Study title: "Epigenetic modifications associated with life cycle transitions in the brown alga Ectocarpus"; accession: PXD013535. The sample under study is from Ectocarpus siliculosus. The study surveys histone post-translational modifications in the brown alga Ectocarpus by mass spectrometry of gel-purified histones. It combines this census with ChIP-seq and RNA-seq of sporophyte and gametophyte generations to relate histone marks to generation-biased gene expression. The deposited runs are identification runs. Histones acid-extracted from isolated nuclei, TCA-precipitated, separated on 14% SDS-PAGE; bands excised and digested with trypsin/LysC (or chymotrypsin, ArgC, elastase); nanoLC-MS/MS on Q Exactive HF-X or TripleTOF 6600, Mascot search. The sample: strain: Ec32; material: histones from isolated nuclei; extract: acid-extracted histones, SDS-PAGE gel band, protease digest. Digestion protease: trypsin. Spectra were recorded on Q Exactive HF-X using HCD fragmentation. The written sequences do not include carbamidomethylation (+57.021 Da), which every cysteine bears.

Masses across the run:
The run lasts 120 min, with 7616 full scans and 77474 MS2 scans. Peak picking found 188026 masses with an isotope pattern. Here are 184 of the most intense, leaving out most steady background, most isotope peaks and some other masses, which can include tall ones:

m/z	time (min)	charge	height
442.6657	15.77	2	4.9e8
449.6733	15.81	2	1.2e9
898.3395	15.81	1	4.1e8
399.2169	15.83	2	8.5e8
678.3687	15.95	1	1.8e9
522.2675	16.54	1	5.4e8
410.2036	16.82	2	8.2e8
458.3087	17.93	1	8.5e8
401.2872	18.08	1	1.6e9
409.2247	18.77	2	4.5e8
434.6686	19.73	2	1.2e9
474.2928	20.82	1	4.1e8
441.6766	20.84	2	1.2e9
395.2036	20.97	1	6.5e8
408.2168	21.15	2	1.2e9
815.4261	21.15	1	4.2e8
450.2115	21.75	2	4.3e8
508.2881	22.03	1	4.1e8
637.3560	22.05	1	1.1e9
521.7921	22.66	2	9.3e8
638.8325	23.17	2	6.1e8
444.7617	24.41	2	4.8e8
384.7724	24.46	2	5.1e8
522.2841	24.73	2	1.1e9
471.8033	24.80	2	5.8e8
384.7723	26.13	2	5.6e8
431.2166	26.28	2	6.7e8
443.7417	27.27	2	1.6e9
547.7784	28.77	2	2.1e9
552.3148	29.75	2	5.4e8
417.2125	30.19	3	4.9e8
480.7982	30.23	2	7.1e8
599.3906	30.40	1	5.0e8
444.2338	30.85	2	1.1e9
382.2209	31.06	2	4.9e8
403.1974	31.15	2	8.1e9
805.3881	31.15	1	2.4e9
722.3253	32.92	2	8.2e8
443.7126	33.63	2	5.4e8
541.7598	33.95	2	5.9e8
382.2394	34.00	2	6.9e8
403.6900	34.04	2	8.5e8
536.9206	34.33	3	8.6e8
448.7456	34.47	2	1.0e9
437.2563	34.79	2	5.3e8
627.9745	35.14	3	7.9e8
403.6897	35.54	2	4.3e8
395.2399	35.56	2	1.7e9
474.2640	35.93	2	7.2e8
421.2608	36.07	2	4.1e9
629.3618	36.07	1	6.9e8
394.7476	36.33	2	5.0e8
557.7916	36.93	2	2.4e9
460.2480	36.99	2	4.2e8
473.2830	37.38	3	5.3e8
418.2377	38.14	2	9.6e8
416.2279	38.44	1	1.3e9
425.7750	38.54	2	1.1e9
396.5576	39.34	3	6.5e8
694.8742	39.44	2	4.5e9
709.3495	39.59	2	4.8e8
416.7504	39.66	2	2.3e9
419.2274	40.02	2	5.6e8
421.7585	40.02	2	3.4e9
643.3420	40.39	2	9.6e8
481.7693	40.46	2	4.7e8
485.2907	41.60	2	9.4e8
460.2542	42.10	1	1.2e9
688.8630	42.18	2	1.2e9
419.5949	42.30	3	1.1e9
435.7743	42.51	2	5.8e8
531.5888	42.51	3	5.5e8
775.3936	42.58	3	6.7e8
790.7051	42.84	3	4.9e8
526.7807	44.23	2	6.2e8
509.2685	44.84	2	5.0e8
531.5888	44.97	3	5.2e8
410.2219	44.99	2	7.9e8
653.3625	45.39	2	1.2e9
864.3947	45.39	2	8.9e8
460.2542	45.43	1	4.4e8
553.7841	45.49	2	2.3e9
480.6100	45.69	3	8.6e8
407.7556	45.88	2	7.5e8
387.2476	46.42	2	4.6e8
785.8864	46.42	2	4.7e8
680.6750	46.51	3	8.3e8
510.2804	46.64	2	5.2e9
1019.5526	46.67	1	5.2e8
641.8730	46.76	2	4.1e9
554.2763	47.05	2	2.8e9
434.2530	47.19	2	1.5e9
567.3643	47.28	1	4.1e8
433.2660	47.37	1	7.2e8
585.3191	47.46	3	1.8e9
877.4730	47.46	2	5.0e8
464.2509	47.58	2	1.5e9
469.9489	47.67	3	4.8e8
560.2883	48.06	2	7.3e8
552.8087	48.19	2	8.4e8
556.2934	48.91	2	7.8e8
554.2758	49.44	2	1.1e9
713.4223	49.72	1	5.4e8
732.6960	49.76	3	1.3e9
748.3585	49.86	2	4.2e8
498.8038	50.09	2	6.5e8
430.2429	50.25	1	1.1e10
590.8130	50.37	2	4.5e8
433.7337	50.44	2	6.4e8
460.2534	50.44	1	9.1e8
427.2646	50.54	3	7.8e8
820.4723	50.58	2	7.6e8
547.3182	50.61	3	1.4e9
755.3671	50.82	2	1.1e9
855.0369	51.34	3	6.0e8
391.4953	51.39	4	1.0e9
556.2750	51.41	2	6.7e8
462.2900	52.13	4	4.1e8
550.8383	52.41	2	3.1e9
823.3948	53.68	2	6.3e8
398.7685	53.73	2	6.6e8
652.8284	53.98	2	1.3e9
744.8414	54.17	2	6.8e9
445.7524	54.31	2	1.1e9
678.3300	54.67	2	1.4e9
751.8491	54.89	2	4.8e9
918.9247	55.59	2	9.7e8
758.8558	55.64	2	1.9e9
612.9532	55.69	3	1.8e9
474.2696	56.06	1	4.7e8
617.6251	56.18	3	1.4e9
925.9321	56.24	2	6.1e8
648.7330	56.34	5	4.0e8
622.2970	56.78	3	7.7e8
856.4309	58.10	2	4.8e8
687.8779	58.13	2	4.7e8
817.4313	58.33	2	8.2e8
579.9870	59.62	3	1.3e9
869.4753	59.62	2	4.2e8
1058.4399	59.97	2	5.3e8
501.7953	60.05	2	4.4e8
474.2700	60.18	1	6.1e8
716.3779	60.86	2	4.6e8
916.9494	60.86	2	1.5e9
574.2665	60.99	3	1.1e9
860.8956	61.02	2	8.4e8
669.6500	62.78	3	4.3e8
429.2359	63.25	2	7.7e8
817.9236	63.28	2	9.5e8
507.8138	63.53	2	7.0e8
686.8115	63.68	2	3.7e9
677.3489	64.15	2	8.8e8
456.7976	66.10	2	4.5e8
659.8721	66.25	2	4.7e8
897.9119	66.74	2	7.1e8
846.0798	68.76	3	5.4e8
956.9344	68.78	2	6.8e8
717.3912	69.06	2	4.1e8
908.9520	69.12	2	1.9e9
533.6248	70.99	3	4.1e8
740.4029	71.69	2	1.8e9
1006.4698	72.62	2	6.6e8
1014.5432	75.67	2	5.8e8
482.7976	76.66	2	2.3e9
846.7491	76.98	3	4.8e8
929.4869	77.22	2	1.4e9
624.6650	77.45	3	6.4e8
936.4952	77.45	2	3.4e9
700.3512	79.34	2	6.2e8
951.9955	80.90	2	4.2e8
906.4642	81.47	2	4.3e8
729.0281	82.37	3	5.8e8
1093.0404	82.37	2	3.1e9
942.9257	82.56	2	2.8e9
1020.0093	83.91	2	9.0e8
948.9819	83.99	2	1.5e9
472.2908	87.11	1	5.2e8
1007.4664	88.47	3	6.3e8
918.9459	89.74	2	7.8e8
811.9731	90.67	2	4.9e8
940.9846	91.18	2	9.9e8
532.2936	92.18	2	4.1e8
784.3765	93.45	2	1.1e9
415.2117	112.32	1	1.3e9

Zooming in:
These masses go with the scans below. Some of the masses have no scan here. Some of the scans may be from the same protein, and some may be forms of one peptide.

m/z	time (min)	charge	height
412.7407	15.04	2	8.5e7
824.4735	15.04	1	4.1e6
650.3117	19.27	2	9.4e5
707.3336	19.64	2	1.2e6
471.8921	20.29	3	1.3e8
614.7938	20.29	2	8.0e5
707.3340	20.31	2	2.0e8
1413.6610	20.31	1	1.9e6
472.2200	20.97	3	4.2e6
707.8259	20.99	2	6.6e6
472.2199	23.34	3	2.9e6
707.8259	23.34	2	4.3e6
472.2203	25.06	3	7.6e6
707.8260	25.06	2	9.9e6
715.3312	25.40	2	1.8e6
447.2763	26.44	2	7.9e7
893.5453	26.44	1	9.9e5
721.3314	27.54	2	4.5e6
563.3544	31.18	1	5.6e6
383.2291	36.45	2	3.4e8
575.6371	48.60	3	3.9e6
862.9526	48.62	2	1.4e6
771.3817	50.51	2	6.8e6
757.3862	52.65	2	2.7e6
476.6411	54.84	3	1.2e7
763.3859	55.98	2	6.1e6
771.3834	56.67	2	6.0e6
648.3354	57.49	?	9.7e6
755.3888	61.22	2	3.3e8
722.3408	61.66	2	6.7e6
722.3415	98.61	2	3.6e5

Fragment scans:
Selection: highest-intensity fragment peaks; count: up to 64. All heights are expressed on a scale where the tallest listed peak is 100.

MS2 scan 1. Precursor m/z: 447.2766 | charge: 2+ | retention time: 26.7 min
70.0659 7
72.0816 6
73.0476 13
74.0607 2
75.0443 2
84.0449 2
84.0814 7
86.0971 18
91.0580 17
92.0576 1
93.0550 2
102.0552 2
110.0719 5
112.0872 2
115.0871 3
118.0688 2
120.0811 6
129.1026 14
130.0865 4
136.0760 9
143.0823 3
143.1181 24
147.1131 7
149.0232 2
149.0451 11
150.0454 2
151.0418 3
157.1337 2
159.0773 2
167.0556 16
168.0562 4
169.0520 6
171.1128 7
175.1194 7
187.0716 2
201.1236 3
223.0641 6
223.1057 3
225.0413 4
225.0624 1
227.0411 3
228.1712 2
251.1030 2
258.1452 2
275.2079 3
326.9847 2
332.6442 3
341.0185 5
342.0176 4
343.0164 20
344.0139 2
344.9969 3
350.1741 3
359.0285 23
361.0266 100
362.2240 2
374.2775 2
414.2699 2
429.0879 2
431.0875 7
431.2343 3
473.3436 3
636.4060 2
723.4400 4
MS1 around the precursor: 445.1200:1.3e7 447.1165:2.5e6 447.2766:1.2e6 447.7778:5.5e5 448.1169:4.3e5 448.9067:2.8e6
Interpretation: GLSYVVKK
Confidence: 99%
Source protein: Asn/thr-rich large protein family protein (Esi_0024_0055, D8LJ44)
Identified fragments:
ion	m/z
y1+	147.1131
y2+	275.2079
y3+	374.2775
y4+	473.3436
y5+	636.4060
y6+	723.4400
y6++	362.2240
b2+	171.1128
b3+	258.1452
y1-H2O+	129.1026
y1-NH3+	130.0865
a2+	143.1181
internal-SYV	350.1741
imm. V	72.0816
imm. K-NH3	84.0814
imm. L/I	86.0971
imm. Y	136.0760

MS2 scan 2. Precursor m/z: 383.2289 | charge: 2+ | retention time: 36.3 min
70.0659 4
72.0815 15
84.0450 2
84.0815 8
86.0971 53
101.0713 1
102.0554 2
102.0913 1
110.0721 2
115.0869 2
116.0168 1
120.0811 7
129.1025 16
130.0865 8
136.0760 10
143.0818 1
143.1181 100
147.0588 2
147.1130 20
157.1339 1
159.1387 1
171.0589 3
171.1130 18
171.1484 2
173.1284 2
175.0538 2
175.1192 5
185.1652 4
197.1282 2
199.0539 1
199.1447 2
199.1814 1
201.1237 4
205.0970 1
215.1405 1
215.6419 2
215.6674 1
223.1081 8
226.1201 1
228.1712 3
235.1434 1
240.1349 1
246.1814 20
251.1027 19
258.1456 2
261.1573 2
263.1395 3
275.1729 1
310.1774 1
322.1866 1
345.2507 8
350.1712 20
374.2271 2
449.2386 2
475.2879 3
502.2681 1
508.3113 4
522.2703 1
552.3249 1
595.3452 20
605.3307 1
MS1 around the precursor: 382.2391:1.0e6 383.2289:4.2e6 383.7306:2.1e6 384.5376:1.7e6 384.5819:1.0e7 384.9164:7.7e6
Against scan 1, this peptide measures about 128.10 Da lighter. Shared peaks include scan 1's b2+, b3+ and y1+. Shifted by that mass: that scan's y3+ to 246.1814 (y2+ here), y4+ to 345.2507 (y3+ here), y5+ to 508.3113 (y4+ here), y6+ to 595.3452 (y5+ here).
Interpretation: GLSYVVK
Confidence: 75%
Not ruled out: none of these [25%]
Source protein: Asn/thr-rich large protein family protein (Esi_0024_0055, D8LJ44), if the peptide is right
Identified fragments:
ion	m/z
y1+	147.1130
y2+	246.1814
y3+	345.2507
y4+	508.3113
y5+	595.3452
b2+	171.1130
b3+	258.1456
y1-H2O+	129.1025
y1-NH3+	130.0865
y2-H2O+	228.1712
b3-H2O+	240.1349
b5-H2O+	502.2681
a2+	143.1181
prec-H2O++	374.2271
internal-VV-CO	171.1484
internal-LS-CO	173.1284
internal-VV	199.1447
internal-LS	201.1237
internal-SY-CO	223.1081
internal-YV-CO	235.1434
internal-SY	251.1027
internal-YV	263.1395
internal-SYV	350.1712
internal-SYVV	449.2386
imm. V	72.0815
imm. K-NH3	84.0815
imm. L/I	86.0971
imm. Y	136.0760

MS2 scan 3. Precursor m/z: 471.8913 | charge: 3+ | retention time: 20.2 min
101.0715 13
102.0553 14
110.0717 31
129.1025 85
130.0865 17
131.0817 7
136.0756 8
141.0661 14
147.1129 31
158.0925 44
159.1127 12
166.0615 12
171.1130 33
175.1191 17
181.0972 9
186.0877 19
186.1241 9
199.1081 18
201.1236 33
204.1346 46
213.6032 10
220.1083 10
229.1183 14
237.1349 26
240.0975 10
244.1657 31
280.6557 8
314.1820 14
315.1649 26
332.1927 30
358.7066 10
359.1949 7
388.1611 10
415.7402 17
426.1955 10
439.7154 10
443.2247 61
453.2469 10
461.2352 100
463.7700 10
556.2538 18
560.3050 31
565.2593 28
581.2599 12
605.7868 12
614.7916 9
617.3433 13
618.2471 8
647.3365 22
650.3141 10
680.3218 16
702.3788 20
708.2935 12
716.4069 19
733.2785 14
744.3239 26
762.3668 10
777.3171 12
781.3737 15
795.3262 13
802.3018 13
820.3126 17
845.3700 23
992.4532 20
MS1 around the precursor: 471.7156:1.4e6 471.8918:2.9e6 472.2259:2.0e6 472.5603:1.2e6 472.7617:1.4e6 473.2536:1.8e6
Interpretation: NAVHTEDSVEQGK
Confidence: 99%
Source protein: Asn/thr-rich large protein family protein (Esi_0024_0055, D8LJ44)
Identified fragments:
ion	m/z
y1+	147.1129
y2+	204.1346
y3+	332.1927
y4+	461.2352
y5+	560.3050
y5++	280.6557
y6+	647.3365
y7+	762.3668
y9+	992.4532
y10++	565.2593
y11++	614.7916
y12++	650.3141
b2+	186.0877
y1-H2O+	129.1025
y1-NH3+	130.0865
y2-H2O+	186.1241
y3-H2O+	314.1820
y3-NH3+	315.1649
y4-H2O+	443.2247
y10-H2O++	556.2538
y11-H2O++	605.7868
a2+	158.0925
internal-AV	171.1130
internal-VE-CO	201.1236
internal-VE	229.1183
internal-VH	237.1349
imm. Q	101.0715
imm. E	102.0553
imm. H	110.0717

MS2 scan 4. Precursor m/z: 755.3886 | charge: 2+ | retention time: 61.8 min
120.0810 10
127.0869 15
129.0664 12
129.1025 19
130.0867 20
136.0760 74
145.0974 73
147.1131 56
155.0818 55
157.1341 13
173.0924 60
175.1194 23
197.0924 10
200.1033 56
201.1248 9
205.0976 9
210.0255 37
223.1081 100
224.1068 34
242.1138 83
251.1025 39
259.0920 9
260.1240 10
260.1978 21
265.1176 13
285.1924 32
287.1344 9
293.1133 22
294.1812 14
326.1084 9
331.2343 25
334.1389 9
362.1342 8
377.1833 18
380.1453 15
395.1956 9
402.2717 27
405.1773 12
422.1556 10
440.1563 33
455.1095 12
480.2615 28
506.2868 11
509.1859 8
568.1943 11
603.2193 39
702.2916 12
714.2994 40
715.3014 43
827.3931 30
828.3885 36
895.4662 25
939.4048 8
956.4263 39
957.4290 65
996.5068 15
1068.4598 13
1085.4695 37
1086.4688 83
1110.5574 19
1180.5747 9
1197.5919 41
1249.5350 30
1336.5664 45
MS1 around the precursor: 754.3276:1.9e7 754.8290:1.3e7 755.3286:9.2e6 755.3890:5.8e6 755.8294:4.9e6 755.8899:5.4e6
Interpretation: AGAISNTGSGTIWFK
Confidence: 99%
Source protein: Asn/thr-rich large protein family protein (Esi_0024_0055, D8LJ44)
Identified fragments:
ion	m/z
y1+	147.1131
y2+	294.1812
y3+	480.2615
y8+	895.4662
y9+	996.5068
y10+	1110.5574
y11+	1197.5919
b2+	129.0664
b3+	200.1033
y1-H2O+	129.1025
y1-NH3+	130.0867
y11-NH3+	1180.5747
imm. F	120.0810

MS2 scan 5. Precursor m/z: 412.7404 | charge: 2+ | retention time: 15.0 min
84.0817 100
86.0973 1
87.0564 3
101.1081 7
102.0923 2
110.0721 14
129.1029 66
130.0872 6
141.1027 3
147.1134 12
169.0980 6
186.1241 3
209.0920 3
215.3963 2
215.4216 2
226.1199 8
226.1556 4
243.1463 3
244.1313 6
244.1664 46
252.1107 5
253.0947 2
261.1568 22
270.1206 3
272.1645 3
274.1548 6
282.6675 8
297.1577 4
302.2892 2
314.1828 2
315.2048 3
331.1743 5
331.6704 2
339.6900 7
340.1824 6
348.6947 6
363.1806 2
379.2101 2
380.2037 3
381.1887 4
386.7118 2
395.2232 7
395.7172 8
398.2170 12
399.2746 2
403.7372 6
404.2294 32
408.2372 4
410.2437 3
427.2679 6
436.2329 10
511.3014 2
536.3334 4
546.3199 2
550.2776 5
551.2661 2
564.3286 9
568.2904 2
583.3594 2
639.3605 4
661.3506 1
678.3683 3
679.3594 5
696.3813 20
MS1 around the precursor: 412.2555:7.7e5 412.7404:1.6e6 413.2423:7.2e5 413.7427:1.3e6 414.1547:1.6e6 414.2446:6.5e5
Interpretation: KGGAIHNK
Confidence: 99%
Source protein: Asn/thr-rich large protein family protein (Esi_0024_0055, D8LJ44)
Identified fragments:
ion	m/z
y1+	147.1134
y2+	261.1568
y3+	398.2170
y4+	511.3014
y6+	639.3605
y7+	696.3813
y7++	348.6947
b2+	186.1241
b3+	243.1463
b4+	314.1828
b5+	427.2679
b6+	564.3286
b6++	282.6675
b7+	678.3683
b7++	339.6900
y1-H2O+	129.1029
y1-NH3+	130.0872
y2-NH3+	244.1313
y3-H2O+	380.2037
y3-NH3+	381.1887
y7-NH3+	679.3594
y7-NH3++	340.1824
b2-NH3+	169.0980
b3-NH3+	226.1199
b4-NH3+	297.1577
b5-NH3+	410.2437
b6-H2O+	546.3199
b6-NH3++	274.1548
b7-NH3+	661.3506
b7-NH3++	331.1743
a1+	101.1081
a5+	399.2746
a6+	536.3334
prec-H2O++	403.7372
prec-NH3++	404.2294
internal-HN	252.1107
internal-GAIH	379.2101
internal-AIHN	436.2329
imm. K-NH3	84.0817
imm. L/I	86.0973
imm. N	87.0564
imm. H	110.0721

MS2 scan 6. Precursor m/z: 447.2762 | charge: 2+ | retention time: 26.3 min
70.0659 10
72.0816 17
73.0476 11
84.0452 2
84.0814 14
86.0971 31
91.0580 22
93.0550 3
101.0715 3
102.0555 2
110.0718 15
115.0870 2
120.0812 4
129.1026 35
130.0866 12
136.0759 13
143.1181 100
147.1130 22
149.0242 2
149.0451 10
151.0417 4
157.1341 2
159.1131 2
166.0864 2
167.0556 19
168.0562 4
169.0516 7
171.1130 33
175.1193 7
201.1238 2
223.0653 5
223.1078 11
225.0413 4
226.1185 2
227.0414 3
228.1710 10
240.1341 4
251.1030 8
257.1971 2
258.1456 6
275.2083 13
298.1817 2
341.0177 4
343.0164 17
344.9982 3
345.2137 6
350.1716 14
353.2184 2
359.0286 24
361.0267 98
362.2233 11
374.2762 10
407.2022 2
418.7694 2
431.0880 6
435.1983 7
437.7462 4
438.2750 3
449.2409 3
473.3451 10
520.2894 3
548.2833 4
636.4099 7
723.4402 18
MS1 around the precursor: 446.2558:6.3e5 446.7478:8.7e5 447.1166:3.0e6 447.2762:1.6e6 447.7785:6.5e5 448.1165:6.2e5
Same precursor as scan 1 and at about the same time. Recurring here: scan 1's b3+, y1+, y2+, y3+, y4+, y5+, y6+ and y6++.
Interpretation: GLSYVVKK
Confidence: 99%
Source protein: Asn/thr-rich large protein family protein (Esi_0024_0055, D8LJ44)
Identified fragments:
ion	m/z
y1+	147.1130
y2+	275.2083
y3+	374.2762
y4+	473.3451
y5+	636.4099
y6+	723.4402
y6++	362.2233
y7++	418.7694
b2+	171.1130
b3+	258.1456
y1-H2O+	129.1026
y1-NH3+	130.0866
y2-H2O+	257.1971
y6-H2O++	353.2184
b3-H2O+	240.1341
a2+	143.1181
prec-H2O++	438.2750
internal-LS	201.1238
internal-SY-CO	223.1078
internal-VK	228.1710
internal-SY	251.1030
internal-SYV	350.1716
internal-SYVV	449.2409
imm. V	72.0816
imm. K-NH3	84.0814
imm. L/I	86.0971
imm. Y	136.0759

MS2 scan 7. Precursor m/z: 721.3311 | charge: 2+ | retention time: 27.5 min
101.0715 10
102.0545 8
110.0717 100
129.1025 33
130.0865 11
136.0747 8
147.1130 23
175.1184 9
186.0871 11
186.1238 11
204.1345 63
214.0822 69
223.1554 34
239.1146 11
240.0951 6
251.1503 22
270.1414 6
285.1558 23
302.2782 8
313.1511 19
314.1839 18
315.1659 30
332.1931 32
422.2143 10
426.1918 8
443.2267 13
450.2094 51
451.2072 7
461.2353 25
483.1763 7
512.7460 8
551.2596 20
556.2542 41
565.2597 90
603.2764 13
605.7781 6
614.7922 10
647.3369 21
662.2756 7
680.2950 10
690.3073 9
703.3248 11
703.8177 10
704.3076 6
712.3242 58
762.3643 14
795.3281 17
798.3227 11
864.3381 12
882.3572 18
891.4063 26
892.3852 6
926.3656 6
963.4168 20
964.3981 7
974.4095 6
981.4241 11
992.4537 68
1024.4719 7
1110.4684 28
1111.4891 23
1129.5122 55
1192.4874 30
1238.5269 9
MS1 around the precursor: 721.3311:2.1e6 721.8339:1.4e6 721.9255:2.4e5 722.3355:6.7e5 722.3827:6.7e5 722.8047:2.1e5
Against scan 3, this peptide measures about 28.00 Da heavier. Shared peaks include that scan's y2+, y3+, y4+, y6+, y7+, y9+, y10++ and y11++. Moved by the same mass: that scan's b2+ to 214.0822.
Interpretation: [+27.9949]-NAVHTEDSVEQGK
Confidence: 85%
Not ruled out: none of these [15%]
Source protein: Asn/thr-rich large protein family protein (Esi_0024_0055, D8LJ44)
Identified fragments:
ion	m/z
y1+	147.1130
y2+	204.1345
y3+	332.1931
y4+	461.2353
y6+	647.3369
y7+	762.3643
y8+	891.4063
y9+	992.4537
y10+	1129.5122
y10++	565.2597
y11++	614.7922
b2+	214.0822
b3+	313.1511
b4+	450.2094
b5+	551.2596
b6+	680.2950
b7+	795.3281
b8+	882.3572
b9+	981.4241
b10+	1110.4684
b11+	1238.5269
y1-H2O+	129.1025
y1-NH3+	130.0865
y2-H2O+	186.1238
y3-H2O+	314.1839
y3-NH3+	315.1659
y4-H2O+	443.2267
y10-H2O++	556.2542
b9-H2O+	963.4168
b9-NH3+	964.3981
a2+	186.0871
a3+	285.1558
a4+	422.2143
prec-H2O++	712.3242
internal-HT	239.1146
imm. Q	101.0715
imm. E	102.0545
imm. H	110.0717

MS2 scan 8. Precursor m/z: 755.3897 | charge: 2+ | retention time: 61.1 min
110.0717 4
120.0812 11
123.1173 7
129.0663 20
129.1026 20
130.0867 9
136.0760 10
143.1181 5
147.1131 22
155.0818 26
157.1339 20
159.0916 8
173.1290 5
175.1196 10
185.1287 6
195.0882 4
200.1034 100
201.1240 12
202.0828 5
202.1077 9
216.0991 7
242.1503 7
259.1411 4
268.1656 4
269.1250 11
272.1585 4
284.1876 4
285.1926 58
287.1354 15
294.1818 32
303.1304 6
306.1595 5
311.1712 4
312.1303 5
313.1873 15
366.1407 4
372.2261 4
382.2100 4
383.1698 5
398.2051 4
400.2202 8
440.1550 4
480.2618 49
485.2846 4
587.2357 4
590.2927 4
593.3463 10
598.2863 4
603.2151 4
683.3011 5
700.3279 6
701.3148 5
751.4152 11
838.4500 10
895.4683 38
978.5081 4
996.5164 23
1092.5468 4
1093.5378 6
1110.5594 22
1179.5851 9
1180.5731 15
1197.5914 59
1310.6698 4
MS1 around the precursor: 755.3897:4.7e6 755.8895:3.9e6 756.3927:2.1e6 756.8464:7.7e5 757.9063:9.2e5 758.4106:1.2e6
Same precursor as scan 4. Shared peaks include that scan's b3+, y1+, y2+, y3+, y8+, y9+, y10+ and y11+.
Interpretation: AGAISNTGSGTIWFK
Confidence: 99%
Source protein: Asn/thr-rich large protein family protein (Esi_0024_0055, D8LJ44)
Identified fragments:
ion	m/z
y1+	147.1131
y2+	294.1818
y3+	480.2618
y4+	593.3463
y6+	751.4152
y7+	838.4500
y8+	895.4683
y9+	996.5164
y10+	1110.5594
y11+	1197.5914
y12+	1310.6698
b2+	129.0663
b3+	200.1034
b4+	313.1873
b5+	400.2202
y1-H2O+	129.1026
y1-NH3+	130.0867
y9-H2O+	978.5081
y10-H2O+	1092.5468
y10-NH3+	1093.5378
y11-H2O+	1179.5851
y11-NH3+	1180.5731
y11-H2O++	590.2927
b5-H2O+	382.2100
b7-NH3+	598.2863
a4+	285.1926
a5+	372.2261
internal-AI-CO	157.1339
internal-IS-CO	173.1290
internal-AI	185.1287
internal-IS	201.1240
internal-SN	202.0828
internal-NT	216.0991
internal-GAI	242.1503
internal-AIS	272.1585
internal-SNT	303.1304
imm. F	120.0812
imm. W	159.0916

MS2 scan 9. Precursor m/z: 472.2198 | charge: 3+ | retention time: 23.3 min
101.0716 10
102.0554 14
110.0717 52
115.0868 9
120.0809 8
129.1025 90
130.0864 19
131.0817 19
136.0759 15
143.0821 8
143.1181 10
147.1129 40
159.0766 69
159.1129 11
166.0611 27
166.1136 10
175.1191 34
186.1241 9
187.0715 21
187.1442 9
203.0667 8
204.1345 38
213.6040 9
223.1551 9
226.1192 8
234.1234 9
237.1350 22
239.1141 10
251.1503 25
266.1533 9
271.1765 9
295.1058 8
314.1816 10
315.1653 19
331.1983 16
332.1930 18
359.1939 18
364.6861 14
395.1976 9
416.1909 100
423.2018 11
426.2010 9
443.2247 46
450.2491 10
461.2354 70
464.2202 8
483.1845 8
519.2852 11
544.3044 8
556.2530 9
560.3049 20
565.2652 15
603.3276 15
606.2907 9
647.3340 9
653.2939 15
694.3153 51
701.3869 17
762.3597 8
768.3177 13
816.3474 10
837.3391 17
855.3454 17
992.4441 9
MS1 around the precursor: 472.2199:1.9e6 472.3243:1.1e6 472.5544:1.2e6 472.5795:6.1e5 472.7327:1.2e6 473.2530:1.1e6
Compared with scan 3, this peptide measures about 0.99 Da heavier. Recurring here: that scan's y2+, y3+, y4+, y5+, y6+, y7+, y9+ and y10++. Shifted by that mass: that scan's b2+ to 187.0715.
Interpretation: N[+0.9840]AVHTEDSVEQGK
Confidence: 98%
Source protein: Asn/thr-rich large protein family protein (Esi_0024_0055, D8LJ44)
Identified fragments:
ion	m/z
y1+	147.1129
y2+	204.1345
y3+	332.1930
y4+	461.2354
y5+	560.3049
y6+	647.3340
y7+	762.3597
y9+	992.4441
y10++	565.2652
b2+	187.0715
b4+	423.2018
b6+	653.2939
b7+	768.3177
b8+	855.3454
y1-H2O+	129.1025
y1-NH3+	130.0864
y2-H2O+	186.1241
y3-H2O+	314.1816
y3-NH3+	315.1653
y4-H2O+	443.2247
y10-H2O++	556.2530
y11-NH3++	606.2907
b8-H2O+	837.3391
a2+	159.0766
internal-DS	203.0667
internal-VH	237.1350
internal-HT	239.1141
internal-HTED	483.1845
imm. Q	101.0716
imm. E	102.0554
imm. H	110.0717

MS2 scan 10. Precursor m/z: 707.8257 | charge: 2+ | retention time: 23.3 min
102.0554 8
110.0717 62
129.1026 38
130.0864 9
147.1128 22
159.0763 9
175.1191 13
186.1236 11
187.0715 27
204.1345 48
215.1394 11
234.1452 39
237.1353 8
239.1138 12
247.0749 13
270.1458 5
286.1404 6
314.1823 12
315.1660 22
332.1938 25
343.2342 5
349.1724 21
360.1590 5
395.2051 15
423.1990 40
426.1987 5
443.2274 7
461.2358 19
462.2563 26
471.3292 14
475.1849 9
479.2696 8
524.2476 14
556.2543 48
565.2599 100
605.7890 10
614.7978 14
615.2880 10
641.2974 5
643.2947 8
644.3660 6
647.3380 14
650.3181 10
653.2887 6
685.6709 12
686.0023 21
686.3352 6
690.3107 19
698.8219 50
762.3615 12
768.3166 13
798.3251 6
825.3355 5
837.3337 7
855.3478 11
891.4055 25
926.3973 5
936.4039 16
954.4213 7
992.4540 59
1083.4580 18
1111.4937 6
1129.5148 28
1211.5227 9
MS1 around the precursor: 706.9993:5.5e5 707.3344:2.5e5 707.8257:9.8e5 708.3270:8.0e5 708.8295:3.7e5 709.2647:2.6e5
Same neutral mass as scan 9, at another charge and at about the same time. Shared peaks include that scan's y1+, y2+, y3+, y4+, y6+, y7+, y9+ and y10++.
Interpretation: N[+0.9840]AVHTEDSVEQGK
Confidence: 99%
Source protein: Asn/thr-rich large protein family protein (Esi_0024_0055, D8LJ44)
Identified fragments:
ion	m/z
y1+	147.1128
y2+	204.1345
y3+	332.1938
y4+	461.2358
y6+	647.3380
y7+	762.3615
y8+	891.4055
y9+	992.4540
y10+	1129.5148
y10++	565.2599
y11++	614.7978
y12++	650.3181
b2+	187.0715
b3+	286.1404
b4+	423.1990
b5+	524.2476
b6+	653.2887
b7+	768.3166
b8+	855.3478
b9+	954.4213
b10+	1083.4580
b11+	1211.5227
y1-H2O+	129.1026
y1-NH3+	130.0864
y2-H2O+	186.1236
y3-H2O+	314.1823
y3-NH3+	315.1660
y4-H2O+	443.2274
y10-H2O+	1111.4937
y10-H2O++	556.2543
y11-H2O++	605.7890
b8-H2O+	837.3337
b9-H2O+	936.4039
a2+	159.0763
a4+	395.2051
prec-H2O++	698.8219
internal-VH	237.1353
internal-HT	239.1138
imm. E	102.0554
imm. H	110.0717

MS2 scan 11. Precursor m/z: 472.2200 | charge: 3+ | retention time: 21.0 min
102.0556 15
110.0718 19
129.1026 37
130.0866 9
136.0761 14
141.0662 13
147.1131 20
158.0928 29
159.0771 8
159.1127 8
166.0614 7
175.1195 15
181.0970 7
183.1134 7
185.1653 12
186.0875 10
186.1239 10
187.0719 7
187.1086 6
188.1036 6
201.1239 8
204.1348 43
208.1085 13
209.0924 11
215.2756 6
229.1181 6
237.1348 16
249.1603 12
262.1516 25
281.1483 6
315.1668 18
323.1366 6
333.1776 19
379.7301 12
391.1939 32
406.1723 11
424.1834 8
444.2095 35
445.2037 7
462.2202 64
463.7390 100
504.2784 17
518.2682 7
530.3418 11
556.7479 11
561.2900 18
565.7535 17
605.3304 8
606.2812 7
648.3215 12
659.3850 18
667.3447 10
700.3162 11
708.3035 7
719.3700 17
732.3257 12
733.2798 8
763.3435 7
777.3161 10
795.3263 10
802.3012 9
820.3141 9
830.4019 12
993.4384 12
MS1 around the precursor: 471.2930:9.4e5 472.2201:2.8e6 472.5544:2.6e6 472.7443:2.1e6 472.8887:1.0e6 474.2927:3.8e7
Relative to scan 3, this peptide measures about 0.99 Da heavier. Shared peaks include scan 3's b2+, y1+ and y2+. Shifted by that mass, divided by the ion's charge: scan 3's y3+ to 333.1776, y4+ to 462.2202, y5+ to 561.2900, y5++ to 281.1483, y6+ to 648.3215.
Interpretation: NAVHTEDSVEQ[+0.9840]GK
Confidence: 99%
Source protein: Asn/thr-rich large protein family protein (Esi_0024_0055, D8LJ44)
Identified fragments:
ion	m/z
y1+	147.1131
y2+	204.1348
y3+	333.1776
y4+	462.2202
y5+	561.2900
y5++	281.1483
y6+	648.3215
y7+	763.3435
y9+	993.4384
y10++	565.7535
b2+	186.0875
y1-H2O+	129.1026
y1-NH3+	130.0866
y2-H2O+	186.1239
y2-NH3+	187.1086
y3-H2O+	315.1668
y4-H2O+	444.2095
y10-H2O++	556.7479
y11-H2O++	606.2812
a2+	158.0928
imm. E	102.0556
imm. H	110.0718

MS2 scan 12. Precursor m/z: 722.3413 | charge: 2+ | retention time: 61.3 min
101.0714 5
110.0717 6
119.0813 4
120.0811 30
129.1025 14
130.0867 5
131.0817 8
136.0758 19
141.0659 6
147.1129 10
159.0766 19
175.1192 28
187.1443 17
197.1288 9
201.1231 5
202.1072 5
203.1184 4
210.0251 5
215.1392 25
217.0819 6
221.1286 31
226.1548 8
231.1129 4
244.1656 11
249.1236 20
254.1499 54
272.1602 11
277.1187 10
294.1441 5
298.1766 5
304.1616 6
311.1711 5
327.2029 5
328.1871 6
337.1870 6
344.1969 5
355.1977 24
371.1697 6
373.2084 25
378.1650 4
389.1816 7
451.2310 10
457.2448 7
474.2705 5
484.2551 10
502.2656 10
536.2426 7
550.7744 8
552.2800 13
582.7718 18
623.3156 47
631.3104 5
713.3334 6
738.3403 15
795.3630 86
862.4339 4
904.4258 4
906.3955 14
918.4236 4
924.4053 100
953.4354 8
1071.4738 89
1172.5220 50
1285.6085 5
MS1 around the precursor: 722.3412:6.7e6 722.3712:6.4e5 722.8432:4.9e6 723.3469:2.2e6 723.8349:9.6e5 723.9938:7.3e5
Interpretation: GTLTFEGDATFER
Confidence: 99%
Source protein: Asn/thr-rich large protein family protein (Esi_0024_0055, D8LJ44)
Identified fragments:
ion	m/z
y1+	175.1192
y2+	304.1616
y3+	451.2310
y4+	552.2800
y5+	623.3156
y6+	738.3403
y7+	795.3630
y8+	924.4053
y9+	1071.4738
y9++	536.2426
y10+	1172.5220
y11+	1285.6085
b2+	159.0766
b3+	272.1602
b4+	373.2084
y7-H2O++	389.1816
y8-H2O+	906.3955
b2-H2O+	141.0659
b3-H2O+	254.1499
b4-H2O+	355.1977
b5-H2O+	502.2656
b6-H2O+	631.3104
a2+	131.0817
a3+	244.1656
prec-H2O++	713.3334
internal-TL-CO	187.1443
internal-TL-H2O	197.1288
internal-TL	215.1392
internal-TF-CO	221.1286
internal-TF-H2O	231.1129
internal-TF	249.1236
internal-FE	277.1187
internal-TFE	378.1650
imm. F	120.0811

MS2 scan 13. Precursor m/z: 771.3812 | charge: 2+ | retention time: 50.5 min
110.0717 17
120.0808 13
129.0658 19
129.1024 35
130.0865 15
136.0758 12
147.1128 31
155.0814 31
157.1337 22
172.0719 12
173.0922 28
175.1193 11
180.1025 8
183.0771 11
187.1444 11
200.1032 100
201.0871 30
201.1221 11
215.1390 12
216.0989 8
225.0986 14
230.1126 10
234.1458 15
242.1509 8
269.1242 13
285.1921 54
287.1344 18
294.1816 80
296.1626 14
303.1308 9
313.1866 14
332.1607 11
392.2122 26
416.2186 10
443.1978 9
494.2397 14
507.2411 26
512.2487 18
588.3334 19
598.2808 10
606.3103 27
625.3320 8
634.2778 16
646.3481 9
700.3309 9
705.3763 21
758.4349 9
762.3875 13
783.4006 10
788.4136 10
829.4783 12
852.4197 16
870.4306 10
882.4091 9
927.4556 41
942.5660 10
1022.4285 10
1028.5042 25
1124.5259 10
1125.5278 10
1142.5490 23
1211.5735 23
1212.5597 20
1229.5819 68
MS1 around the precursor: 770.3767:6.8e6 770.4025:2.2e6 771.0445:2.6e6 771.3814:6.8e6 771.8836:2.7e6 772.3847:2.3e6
Compared with scan 8, the neutral mass is about 31.98 Da heavier. The peaks in common include scan 8's b2+, b3+, b4+, y1+ and y2+. Shifted by that mass: that scan's y3+ to 512.2487, y4+ to 625.3320, y6+ to 783.4006, y7+ to 870.4306, y8+ to 927.4556.
Interpretation: AGAISNTGSGTIW[+31.9898]FK
Confidence: 90%
Source protein: Asn/thr-rich large protein family protein (Esi_0024_0055, D8LJ44)
Identified fragments:
ion	m/z
y1+	147.1128
y2+	294.1816
y3+	512.2487
y4+	625.3320
y6+	783.4006
y7+	870.4306
y8+	927.4556
y9+	1028.5042
y10+	1142.5490
y11+	1229.5819
b2+	129.0658
b3+	200.1032
b4+	313.1866
y1-H2O+	129.1024
y1-NH3+	130.0865
y3-H2O+	494.2397
y7-H2O+	852.4197
y10-H2O+	1124.5259
y10-NH3+	1125.5278
y11-H2O+	1211.5735
y11-NH3+	1212.5597
b7-NH3+	598.2808
a4+	285.1921
internal-TI-CO	187.1444
internal-IS	201.1221
internal-TI	215.1390
internal-NT	216.0989
internal-GAI	242.1509
internal-SNT	303.1308
internal-IW[+31.9898]	332.1607
imm. F	120.0808

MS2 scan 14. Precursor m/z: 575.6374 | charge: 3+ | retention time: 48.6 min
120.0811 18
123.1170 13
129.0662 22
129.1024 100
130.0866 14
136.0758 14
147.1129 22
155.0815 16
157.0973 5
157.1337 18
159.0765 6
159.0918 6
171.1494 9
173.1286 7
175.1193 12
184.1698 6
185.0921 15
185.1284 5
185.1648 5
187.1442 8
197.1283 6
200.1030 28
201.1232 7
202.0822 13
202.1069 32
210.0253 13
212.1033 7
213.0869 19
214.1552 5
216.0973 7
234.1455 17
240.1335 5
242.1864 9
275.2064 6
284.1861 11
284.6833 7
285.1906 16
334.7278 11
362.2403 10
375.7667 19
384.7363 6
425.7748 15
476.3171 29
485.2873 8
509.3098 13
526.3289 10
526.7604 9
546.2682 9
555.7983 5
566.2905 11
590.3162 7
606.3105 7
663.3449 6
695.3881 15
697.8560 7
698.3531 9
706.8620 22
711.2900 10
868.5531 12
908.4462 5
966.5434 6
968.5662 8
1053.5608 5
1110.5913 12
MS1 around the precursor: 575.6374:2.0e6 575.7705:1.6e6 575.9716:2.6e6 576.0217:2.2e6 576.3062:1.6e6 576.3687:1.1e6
Against scan 8, the neutral mass is about 215.13 Da heavier. Recurring here: that scan's b2+, b3+ and y1+. Shifted by that mass: scan 8's y2+ to 509.3098 (y4+ here), y3+ to 695.3881 (y5+ here), y6+ to 966.5434 (y8+ here), y7+ to 1053.5608 (y9+ here), y8+ to 1110.5913 (y10+ here).
Interpretation: AGAISNTGSGTIWFKSK
Confidence: 99%
Source protein: Asn/thr-rich large protein family protein (Esi_0024_0055, D8LJ44)
Identified fragments:
ion	m/z
y1+	147.1129
y2+	234.1455
y3+	362.2403
y4+	509.3098
y5+	695.3881
y8+	966.5434
y9+	1053.5608
y10+	1110.5913
y10++	555.7983
y12++	663.3449
y13++	706.8620
b2+	129.0662
b3+	200.1030
y1-H2O+	129.1024
y1-NH3+	130.0866
y13-H2O++	697.8560
y13-NH3++	698.3531
internal-GSG	202.0822
imm. F	120.0811
imm. W	159.0918

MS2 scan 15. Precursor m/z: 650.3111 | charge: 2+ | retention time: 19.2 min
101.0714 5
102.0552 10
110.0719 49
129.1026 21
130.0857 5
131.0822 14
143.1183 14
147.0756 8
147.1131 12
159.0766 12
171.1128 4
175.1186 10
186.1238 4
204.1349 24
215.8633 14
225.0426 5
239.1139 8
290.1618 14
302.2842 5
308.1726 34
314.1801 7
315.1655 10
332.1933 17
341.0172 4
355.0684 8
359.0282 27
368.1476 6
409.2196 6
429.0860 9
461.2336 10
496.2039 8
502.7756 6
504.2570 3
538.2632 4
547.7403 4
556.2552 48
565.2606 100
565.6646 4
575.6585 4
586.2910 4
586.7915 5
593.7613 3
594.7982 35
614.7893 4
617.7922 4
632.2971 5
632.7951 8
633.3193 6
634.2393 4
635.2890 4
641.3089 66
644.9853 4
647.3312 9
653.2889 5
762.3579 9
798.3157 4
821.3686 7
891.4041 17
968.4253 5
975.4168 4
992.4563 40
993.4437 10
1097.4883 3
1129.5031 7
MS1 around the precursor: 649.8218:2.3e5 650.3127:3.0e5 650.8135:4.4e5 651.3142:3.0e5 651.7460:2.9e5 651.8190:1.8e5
Against scan 3, this peptide measures about 114.04 Da lighter. Recurring here: scan 3's y2+, y3+, y4+, y6+, y7+, y9+, y10++ and y11++.
Interpretation: AVHTEDSVEQGK
Confidence: 99%
Source protein: Asn/thr-rich large protein family protein (Esi_0024_0055, D8LJ44)
Identified fragments:
ion	m/z
y1+	147.1131
y2+	204.1349
y3+	332.1933
y4+	461.2336
y6+	647.3312
y7+	762.3579
y8+	891.4041
y9+	992.4563
y10+	1129.5031
y10++	565.2606
y11++	614.7893
b2+	171.1128
b3+	308.1726
b4+	409.2196
b5+	538.2632
b6+	653.2889
b9+	968.4253
y1-H2O+	129.1026
y1-NH3+	130.0857
y2-H2O+	186.1238
y3-H2O+	314.1801
y3-NH3+	315.1655
y9-NH3+	975.4168
y10-H2O++	556.2552
b3-H2O+	290.1618
b6-H2O+	635.2890
b8-H2O+	821.3686
a2+	143.1183
prec-H2O++	641.3089
internal-HT	239.1139
imm. Q	101.0714
imm. E	102.0552
imm. H	110.0719

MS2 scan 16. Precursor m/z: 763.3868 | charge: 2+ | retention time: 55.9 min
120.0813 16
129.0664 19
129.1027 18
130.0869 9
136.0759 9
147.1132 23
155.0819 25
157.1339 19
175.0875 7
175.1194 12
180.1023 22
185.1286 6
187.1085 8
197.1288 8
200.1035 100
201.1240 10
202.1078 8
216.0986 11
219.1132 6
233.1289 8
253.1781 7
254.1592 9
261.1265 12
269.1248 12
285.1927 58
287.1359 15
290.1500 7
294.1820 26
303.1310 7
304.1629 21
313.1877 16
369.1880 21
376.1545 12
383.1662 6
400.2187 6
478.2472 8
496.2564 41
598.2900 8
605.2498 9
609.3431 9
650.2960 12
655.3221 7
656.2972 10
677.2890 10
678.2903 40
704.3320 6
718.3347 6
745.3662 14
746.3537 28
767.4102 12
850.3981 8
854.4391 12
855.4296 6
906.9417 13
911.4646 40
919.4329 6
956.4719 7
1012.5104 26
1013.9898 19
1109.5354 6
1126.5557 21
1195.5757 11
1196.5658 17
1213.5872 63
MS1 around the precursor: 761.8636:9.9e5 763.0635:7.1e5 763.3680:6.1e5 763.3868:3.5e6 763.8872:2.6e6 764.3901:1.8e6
Against scan 8, this peptide measures about 15.99 Da heavier. The peaks in common include scan 8's b2+, b3+, b4+, b5+, y1+ and y2+. Shifted by that mass: that scan's y3+ to 496.2564, y4+ to 609.3431, y6+ to 767.4102, y7+ to 854.4391, y8+ to 911.4646.
Interpretation: AGAISNTGSGTIW[+15.9949]FK
Confidence: 75%
Not ruled out: none of these [25%]
Source protein: Asn/thr-rich large protein family protein (Esi_0024_0055, D8LJ44), if the peptide is right
Identified fragments:
ion	m/z
y1+	147.1132
y2+	294.1820
y3+	496.2564
y4+	609.3431
y6+	767.4102
y7+	854.4391
y8+	911.4646
y9+	1012.5104
y10+	1126.5557
y11+	1213.5872
b2+	129.0664
b3+	200.1035
b4+	313.1877
b5+	400.2187
y1-H2O+	129.1027
y1-NH3+	130.0869
y3-H2O+	478.2472
y10-NH3+	1109.5354
y11-H2O+	1195.5757
y11-NH3+	1196.5658
y12-NH3++	655.3221
b7-NH3+	598.2900
a4+	285.1927
internal-AI-CO	157.1339
internal-AI	185.1286
internal-IS	201.1240
internal-NT	216.0986
internal-SNT	303.1310
imm. F	120.0813

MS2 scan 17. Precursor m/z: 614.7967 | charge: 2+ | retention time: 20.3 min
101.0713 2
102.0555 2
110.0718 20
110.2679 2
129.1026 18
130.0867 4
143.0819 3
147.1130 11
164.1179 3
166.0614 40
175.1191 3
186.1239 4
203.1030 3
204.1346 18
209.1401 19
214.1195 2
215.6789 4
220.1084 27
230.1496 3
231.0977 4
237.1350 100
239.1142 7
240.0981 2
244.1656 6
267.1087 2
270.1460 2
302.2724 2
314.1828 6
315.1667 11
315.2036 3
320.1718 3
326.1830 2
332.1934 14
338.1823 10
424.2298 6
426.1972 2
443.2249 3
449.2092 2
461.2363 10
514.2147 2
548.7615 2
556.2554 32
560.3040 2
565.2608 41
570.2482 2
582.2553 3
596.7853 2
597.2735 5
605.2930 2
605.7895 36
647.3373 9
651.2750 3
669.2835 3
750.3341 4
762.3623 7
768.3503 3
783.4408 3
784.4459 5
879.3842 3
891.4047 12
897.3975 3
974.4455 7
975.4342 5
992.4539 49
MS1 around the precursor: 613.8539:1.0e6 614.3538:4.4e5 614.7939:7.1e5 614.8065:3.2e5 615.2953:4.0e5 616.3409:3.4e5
Relative to scan 15, the neutral mass is about 71.03 Da lighter. Recurring here: that scan's y2+, y3+, y4+, y6+, y7+, y8+, y9+ and y10++. Moved by the same mass: scan 15's b4+ to 338.1823 (b3+ here), b6+ to 582.2553 (b5+ here), b9+ to 897.3975 (b8+ here).
Interpretation: VHTEDSVEQGK
Confidence: 99%
Source protein: Asn/thr-rich large protein family protein (Esi_0024_0055, D8LJ44)
Identified fragments:
ion	m/z
y1+	147.1130
y2+	204.1346
y3+	332.1934
y4+	461.2363
y5+	560.3040
y6+	647.3373
y7+	762.3623
y8+	891.4047
y9+	992.4539
y10++	565.2608
b2+	237.1350
b3+	338.1823
b5+	582.2553
b6+	669.2835
b7+	768.3503
b8+	897.3975
y1-H2O+	129.1026
y1-NH3+	130.0867
y2-H2O+	186.1239
y3-H2O+	314.1828
y3-NH3+	315.1667
y4-H2O+	443.2249
y9-H2O+	974.4455
y9-NH3+	975.4342
y10-H2O++	556.2554
b3-H2O+	320.1718
b6-H2O+	651.2750
b8-H2O+	879.3842
a2+	209.1401
prec-H2O++	605.7895
internal-TE-CO	203.1030
internal-TE	231.0977
internal-HT	239.1142
imm. Q	101.0713
imm. E	102.0555
imm. H	110.0718

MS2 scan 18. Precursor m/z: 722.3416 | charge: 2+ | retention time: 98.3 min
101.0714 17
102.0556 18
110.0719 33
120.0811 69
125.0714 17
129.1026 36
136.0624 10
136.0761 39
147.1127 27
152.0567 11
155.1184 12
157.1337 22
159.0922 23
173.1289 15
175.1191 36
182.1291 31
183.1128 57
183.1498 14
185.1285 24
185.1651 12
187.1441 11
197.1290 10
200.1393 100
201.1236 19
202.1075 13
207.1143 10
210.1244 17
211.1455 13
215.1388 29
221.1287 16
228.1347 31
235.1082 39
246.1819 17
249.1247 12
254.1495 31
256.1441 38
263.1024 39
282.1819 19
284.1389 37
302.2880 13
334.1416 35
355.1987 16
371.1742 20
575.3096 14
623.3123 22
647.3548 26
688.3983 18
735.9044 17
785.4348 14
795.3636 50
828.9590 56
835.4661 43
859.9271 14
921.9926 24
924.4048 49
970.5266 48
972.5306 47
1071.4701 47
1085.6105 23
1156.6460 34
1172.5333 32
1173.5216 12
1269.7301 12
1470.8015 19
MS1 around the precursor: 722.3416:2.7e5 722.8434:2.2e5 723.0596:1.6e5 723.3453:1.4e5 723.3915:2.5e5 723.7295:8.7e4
Same precursor as scan 12, but 37 min later. The peaks in common include scan 12's y1+, y5+, y7+, y8+, y9+ and y10+.
Interpretation: GTLTFEGDATFER
Confidence: 99%
Source protein: Asn/thr-rich large protein family protein (Esi_0024_0055, D8LJ44)
Identified fragments:
ion	m/z
y1+	175.1191
y5+	623.3123
y7+	795.3636
y8+	924.4048
y9+	1071.4701
y10+	1172.5333
b3-H2O+	254.1495
b4-H2O+	355.1987
internal-FEG	334.1416
imm. E	102.0556
imm. F	120.0811
Likely also present: QVPWSVNSIALHFLSEAIR, charge 3, m/z 723.06; its peaks: b2+ 228.1347, y6+ 688.3983, y7+ 835.4661, y8+ 972.5306, y9+ 1085.6105, y10+ 1156.6460, y11+ 1269.7301, y13+ 1470.8015

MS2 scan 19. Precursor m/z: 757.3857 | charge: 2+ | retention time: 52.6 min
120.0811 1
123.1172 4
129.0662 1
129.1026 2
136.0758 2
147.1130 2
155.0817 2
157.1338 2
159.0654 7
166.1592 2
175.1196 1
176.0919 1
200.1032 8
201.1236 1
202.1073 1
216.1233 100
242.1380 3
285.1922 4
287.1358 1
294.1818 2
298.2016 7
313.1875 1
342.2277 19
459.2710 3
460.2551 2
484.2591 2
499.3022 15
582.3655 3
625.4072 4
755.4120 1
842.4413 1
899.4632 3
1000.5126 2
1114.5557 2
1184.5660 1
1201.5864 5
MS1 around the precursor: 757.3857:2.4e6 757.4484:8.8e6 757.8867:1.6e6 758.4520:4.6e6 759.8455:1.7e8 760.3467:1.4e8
Interpretation: AGAISNTGSGTIW[+3.9949]FK
Confidence: 40%
Not ruled out: none of these [60%]
Source protein: Asn/thr-rich large protein family protein (Esi_0024_0055, D8LJ44), if the peptide is right
Identified fragments:
ion	m/z
y1+	147.1130
y2+	294.1818
y3+	484.2591
y6+	755.4120
y7+	842.4413
y8+	899.4632
y9+	1000.5126
y10+	1114.5557
y11+	1201.5864
b2+	129.0662
b3+	200.1032
b4+	313.1875
y1-H2O+	129.1026
y11-NH3+	1184.5660
a4+	285.1922
imm. F	120.0811

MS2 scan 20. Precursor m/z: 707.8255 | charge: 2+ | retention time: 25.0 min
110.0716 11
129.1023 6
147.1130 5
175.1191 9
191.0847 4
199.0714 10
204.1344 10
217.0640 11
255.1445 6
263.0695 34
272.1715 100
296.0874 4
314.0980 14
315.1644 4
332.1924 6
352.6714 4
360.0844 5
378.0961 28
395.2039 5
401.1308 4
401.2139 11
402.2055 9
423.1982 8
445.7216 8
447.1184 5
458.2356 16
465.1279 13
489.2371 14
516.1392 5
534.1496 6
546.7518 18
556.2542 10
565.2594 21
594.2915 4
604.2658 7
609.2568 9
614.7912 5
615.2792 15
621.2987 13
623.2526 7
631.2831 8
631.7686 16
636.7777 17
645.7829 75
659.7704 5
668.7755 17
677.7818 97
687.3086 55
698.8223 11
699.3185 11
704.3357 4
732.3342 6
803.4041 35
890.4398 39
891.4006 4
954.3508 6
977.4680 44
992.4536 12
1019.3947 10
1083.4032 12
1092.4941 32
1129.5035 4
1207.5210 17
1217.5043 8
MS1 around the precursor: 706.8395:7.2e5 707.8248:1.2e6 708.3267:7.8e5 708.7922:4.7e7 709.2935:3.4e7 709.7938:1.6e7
The same precursor as scan 10, but 2 min later. The peaks in common include that scan's y1+, y2+, y3+, y8+, y9+, y10+, y10++ and y11++.
Interpretation: N[+0.9840]AVHTEDSVEQGK
Confidence: 85%
Not ruled out: none of these [15%]
Source protein: Asn/thr-rich large protein family protein (Esi_0024_0055, D8LJ44)
Identified fragments:
ion	m/z
y1+	147.1130
y2+	204.1344
y3+	332.1924
y8+	891.4006
y9+	992.4536
y10+	1129.5035
y10++	565.2594
y11++	614.7912
b4+	423.1982
y1-H2O+	129.1023
y3-NH3+	315.1644
y10-H2O++	556.2542
a4+	395.2039
prec-H2O++	698.8223
prec-NH3++	699.3185
imm. H	110.0716

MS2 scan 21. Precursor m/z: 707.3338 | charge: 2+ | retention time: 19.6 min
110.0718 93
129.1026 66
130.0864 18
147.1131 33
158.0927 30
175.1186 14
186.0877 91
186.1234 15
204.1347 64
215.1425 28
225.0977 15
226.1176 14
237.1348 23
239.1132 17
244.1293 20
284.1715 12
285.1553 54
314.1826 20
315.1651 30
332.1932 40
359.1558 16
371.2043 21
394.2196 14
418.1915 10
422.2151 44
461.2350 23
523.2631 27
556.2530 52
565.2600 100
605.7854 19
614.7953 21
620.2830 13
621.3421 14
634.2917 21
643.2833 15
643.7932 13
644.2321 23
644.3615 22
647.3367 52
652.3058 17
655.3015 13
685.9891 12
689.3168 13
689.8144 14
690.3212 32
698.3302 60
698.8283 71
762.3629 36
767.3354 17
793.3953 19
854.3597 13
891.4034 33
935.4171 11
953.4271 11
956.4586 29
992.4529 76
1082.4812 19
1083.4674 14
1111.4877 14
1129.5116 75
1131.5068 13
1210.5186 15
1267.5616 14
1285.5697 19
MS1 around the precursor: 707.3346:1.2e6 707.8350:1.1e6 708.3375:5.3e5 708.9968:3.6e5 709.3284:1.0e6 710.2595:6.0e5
The same neutral mass as scan 3, in a different charge state. The peaks in common include scan 3's y2+, y3+, y4+, y6+, y7+, y9+, y10++ and y11++.
Interpretation: NAVHTEDSVEQGK
Confidence: 99%
Source protein: Asn/thr-rich large protein family protein (Esi_0024_0055, D8LJ44)
Identified fragments:
ion	m/z
y1+	147.1131
y2+	204.1347
y3+	332.1932
y4+	461.2350
y6+	647.3367
y7+	762.3629
y8+	891.4034
y9+	992.4529
y10+	1129.5116
y10++	565.2600
y11++	614.7953
b2+	186.0877
b3+	285.1553
b4+	422.2151
b5+	523.2631
b6+	652.3058
b7+	767.3354
b8+	854.3597
b9+	953.4271
b10+	1082.4812
b12+	1267.5616
y1-H2O+	129.1026
y1-NH3+	130.0864
y2-H2O+	186.1234
y3-H2O+	314.1826
y3-NH3+	315.1651
y10-H2O++	556.2530
y11-H2O++	605.7854
b9-H2O+	935.4171
a2+	158.0927
a4+	394.2196
prec-H2O++	698.3302
prec-NH3++	698.8283
internal-VH	237.1348
internal-HT	239.1132
imm. H	110.0718

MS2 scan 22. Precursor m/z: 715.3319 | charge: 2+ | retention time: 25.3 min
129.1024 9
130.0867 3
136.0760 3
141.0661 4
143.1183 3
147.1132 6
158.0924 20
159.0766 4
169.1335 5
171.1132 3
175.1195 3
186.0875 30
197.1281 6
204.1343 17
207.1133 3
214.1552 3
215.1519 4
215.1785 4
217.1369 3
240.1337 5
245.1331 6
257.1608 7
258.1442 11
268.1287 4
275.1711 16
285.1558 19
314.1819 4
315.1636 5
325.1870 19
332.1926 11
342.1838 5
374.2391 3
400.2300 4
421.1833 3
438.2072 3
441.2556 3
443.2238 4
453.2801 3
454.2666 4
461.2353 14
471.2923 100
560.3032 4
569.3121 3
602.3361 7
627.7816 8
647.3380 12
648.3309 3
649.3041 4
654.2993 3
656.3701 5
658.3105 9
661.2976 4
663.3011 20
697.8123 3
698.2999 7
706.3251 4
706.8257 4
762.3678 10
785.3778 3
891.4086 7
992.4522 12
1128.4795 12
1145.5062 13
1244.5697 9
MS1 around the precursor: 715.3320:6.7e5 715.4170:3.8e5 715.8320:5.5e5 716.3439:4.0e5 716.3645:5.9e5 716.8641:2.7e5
Compared with scan 21, this peptide measures about 16.00 Da heavier. Recurring here: scan 21's y1+, y2+, y3+, y4+, y6+, y7+, y8+ and y9+. Shifted by that mass: scan 21's b4+ to 438.2072, y10+ to 1145.5062.
Interpretation: NAVH[+15.9949]TEDSVEQGK
Confidence: 90%
Source protein: Asn/thr-rich large protein family protein (Esi_0024_0055, D8LJ44)
Identified fragments:
ion	m/z
y1+	147.1132
y2+	204.1343
y3+	332.1926
y4+	461.2353
y5+	560.3032
y6+	647.3380
y7+	762.3678
y8+	891.4086
y9+	992.4522
y10+	1145.5062
y11+	1244.5697
y12++	658.3105
b2+	186.0875
b3+	285.1558
b4+	438.2072
y1-H2O+	129.1024
y1-NH3+	130.0867
y3-H2O+	314.1819
y3-NH3+	315.1636
y4-H2O+	443.2238
y10-NH3+	1128.4795
y12-H2O++	649.3041
b3-NH3+	268.1287
b4-NH3+	421.1833
a2+	158.0924
a3+	257.1608
prec-H2O++	706.3251
internal-AV-CO	143.1183
internal-AV	171.1132
prec-H2O++ isotope	706.8257

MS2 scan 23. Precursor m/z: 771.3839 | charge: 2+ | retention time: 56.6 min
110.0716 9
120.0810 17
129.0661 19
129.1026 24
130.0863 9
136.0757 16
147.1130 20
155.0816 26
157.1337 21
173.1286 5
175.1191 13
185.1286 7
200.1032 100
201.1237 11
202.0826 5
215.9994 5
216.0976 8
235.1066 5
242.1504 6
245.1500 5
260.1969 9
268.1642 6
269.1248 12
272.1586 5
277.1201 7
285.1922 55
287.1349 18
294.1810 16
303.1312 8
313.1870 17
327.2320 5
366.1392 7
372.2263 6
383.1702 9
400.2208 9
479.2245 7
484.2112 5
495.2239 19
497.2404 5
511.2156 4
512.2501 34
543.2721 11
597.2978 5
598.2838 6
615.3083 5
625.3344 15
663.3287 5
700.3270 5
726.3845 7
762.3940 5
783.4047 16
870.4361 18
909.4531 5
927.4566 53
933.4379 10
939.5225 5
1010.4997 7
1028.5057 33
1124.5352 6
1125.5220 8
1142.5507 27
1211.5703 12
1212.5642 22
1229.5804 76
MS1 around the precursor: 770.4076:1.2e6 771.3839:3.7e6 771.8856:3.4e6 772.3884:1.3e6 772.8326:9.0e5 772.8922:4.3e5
The same precursor as scan 13, but 6 min later. Shared peaks include scan 13's y3+, y4+, y6+, y7+, y8+, y9+, y10+ and y11+.
Interpretation: AGAISNTGSGTIW[+31.9898]FK
Confidence: 90%
Source protein: Asn/thr-rich large protein family protein (Esi_0024_0055, D8LJ44)
Identified fragments:
ion	m/z
y1+	147.1130
y2+	294.1810
y3+	512.2501
y4+	625.3344
y5+	726.3845
y6+	783.4047
y7+	870.4361
y8+	927.4566
y9+	1028.5057
y10+	1142.5507
y11+	1229.5804
b2+	129.0661
b3+	200.1032
b4+	313.1870
b5+	400.2208
b7+	615.3083
y1-H2O+	129.1026
y1-NH3+	130.0863
y3-NH3+	495.2239
y8-H2O+	909.4531
y9-H2O+	1010.4997
y10-H2O+	1124.5352
y10-NH3+	1125.5220
y11-H2O+	1211.5703
y11-NH3+	1212.5642
y12-NH3++	663.3287
b6-NH3+	497.2404
b7-H2O+	597.2978
b7-NH3+	598.2838
a4+	285.1922
a5+	372.2263
internal-AI-CO	157.1337
internal-IS-CO	173.1286
internal-AI	185.1286
internal-IS	201.1237
internal-SN	202.0826
internal-NT	216.0976
internal-GAI	242.1504
internal-AIS	272.1586
internal-SNT	303.1312
imm. F	120.0810

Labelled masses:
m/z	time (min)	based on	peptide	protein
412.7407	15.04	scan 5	KGGAIHNK	Asn/thr-rich large protein family protein (D8LJ44)
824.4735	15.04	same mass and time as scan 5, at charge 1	KGGAIHNK	Asn/thr-rich large protein family protein (D8LJ44)
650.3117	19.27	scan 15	AVHTEDSVEQGK	Asn/thr-rich large protein family protein (D8LJ44)
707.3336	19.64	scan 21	NAVHTEDSVEQGK	Asn/thr-rich large protein family protein (D8LJ44)
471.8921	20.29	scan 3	NAVHTEDSVEQGK	Asn/thr-rich large protein family protein (D8LJ44)
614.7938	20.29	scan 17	VHTEDSVEQGK	Asn/thr-rich large protein family protein (D8LJ44)
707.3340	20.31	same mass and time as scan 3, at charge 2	NAVHTEDSVEQGK	Asn/thr-rich large protein family protein (D8LJ44)
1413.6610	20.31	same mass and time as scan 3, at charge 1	NAVHTEDSVEQGK	Asn/thr-rich large protein family protein (D8LJ44)
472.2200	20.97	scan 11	NAVHTEDSVEQ[+0.9840]GK	Asn/thr-rich large protein family protein (D8LJ44)
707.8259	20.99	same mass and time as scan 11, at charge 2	NAVHTEDSVEQ[+0.9840]GK	Asn/thr-rich large protein family protein (D8LJ44)
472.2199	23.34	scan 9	N[+0.9840]AVHTEDSVEQGK	Asn/thr-rich large protein family protein (D8LJ44)
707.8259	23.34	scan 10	N[+0.9840]AVHTEDSVEQGK	Asn/thr-rich large protein family protein (D8LJ44)
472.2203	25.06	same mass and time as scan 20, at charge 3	N[+0.9840]AVHTEDSVEQGK	Asn/thr-rich large protein family protein (D8LJ44)
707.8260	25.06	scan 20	N[+0.9840]AVHTEDSVEQGK	Asn/thr-rich large protein family protein (D8LJ44)
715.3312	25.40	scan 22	NAVH[+15.9949]TEDSVEQGK	Asn/thr-rich large protein family protein (D8LJ44)
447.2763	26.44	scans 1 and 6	GLSYVVKK	Asn/thr-rich large protein family protein (D8LJ44)
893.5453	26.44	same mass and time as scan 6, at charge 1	GLSYVVKK	Asn/thr-rich large protein family protein (D8LJ44)
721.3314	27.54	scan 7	[+27.9949]-NAVHTEDSVEQGK	Asn/thr-rich large protein family protein (D8LJ44)
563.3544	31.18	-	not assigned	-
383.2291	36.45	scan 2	GLSYVVK (uncertain)	Asn/thr-rich large protein family protein (D8LJ44), if the peptide is right
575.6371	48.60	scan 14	AGAISNTGSGTIWFKSK	Asn/thr-rich large protein family protein (D8LJ44)
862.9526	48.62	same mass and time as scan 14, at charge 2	AGAISNTGSGTIWFKSK	Asn/thr-rich large protein family protein (D8LJ44)
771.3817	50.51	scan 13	AGAISNTGSGTIW[+31.9898]FK	Asn/thr-rich large protein family protein (D8LJ44)
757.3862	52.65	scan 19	AGAISNTGSGTIW[+3.9949]FK (only a guess)	Asn/thr-rich large protein family protein (D8LJ44), if the peptide is right
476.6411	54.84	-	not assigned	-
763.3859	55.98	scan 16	AGAISNTGSGTIW[+15.9949]FK (uncertain)	Asn/thr-rich large protein family protein (D8LJ44), if the peptide is right
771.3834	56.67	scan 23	AGAISNTGSGTIW[+31.9898]FK	Asn/thr-rich large protein family protein (D8LJ44)
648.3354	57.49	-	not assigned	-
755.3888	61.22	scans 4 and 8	AGAISNTGSGTIWFK	Asn/thr-rich large protein family protein (D8LJ44)
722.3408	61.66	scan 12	GTLTFEGDATFER	Asn/thr-rich large protein family protein (D8LJ44)
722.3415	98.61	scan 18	GTLTFEGDATFER	Asn/thr-rich large protein family protein (D8LJ44)

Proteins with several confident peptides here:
- Scans 1, 3, 4, 5, 6, 7, 8, 9, 10, 11, 12, 13, 14, 15, 17, 18, 20, 21, 22 and 23: 8 peptides of Asn/thr-rich large protein family protein (Esi_0024_0055, D8LJ44). These scans cover residues 146-203 of its 381 residues. Scans 2, 16 and 19 may belong here too.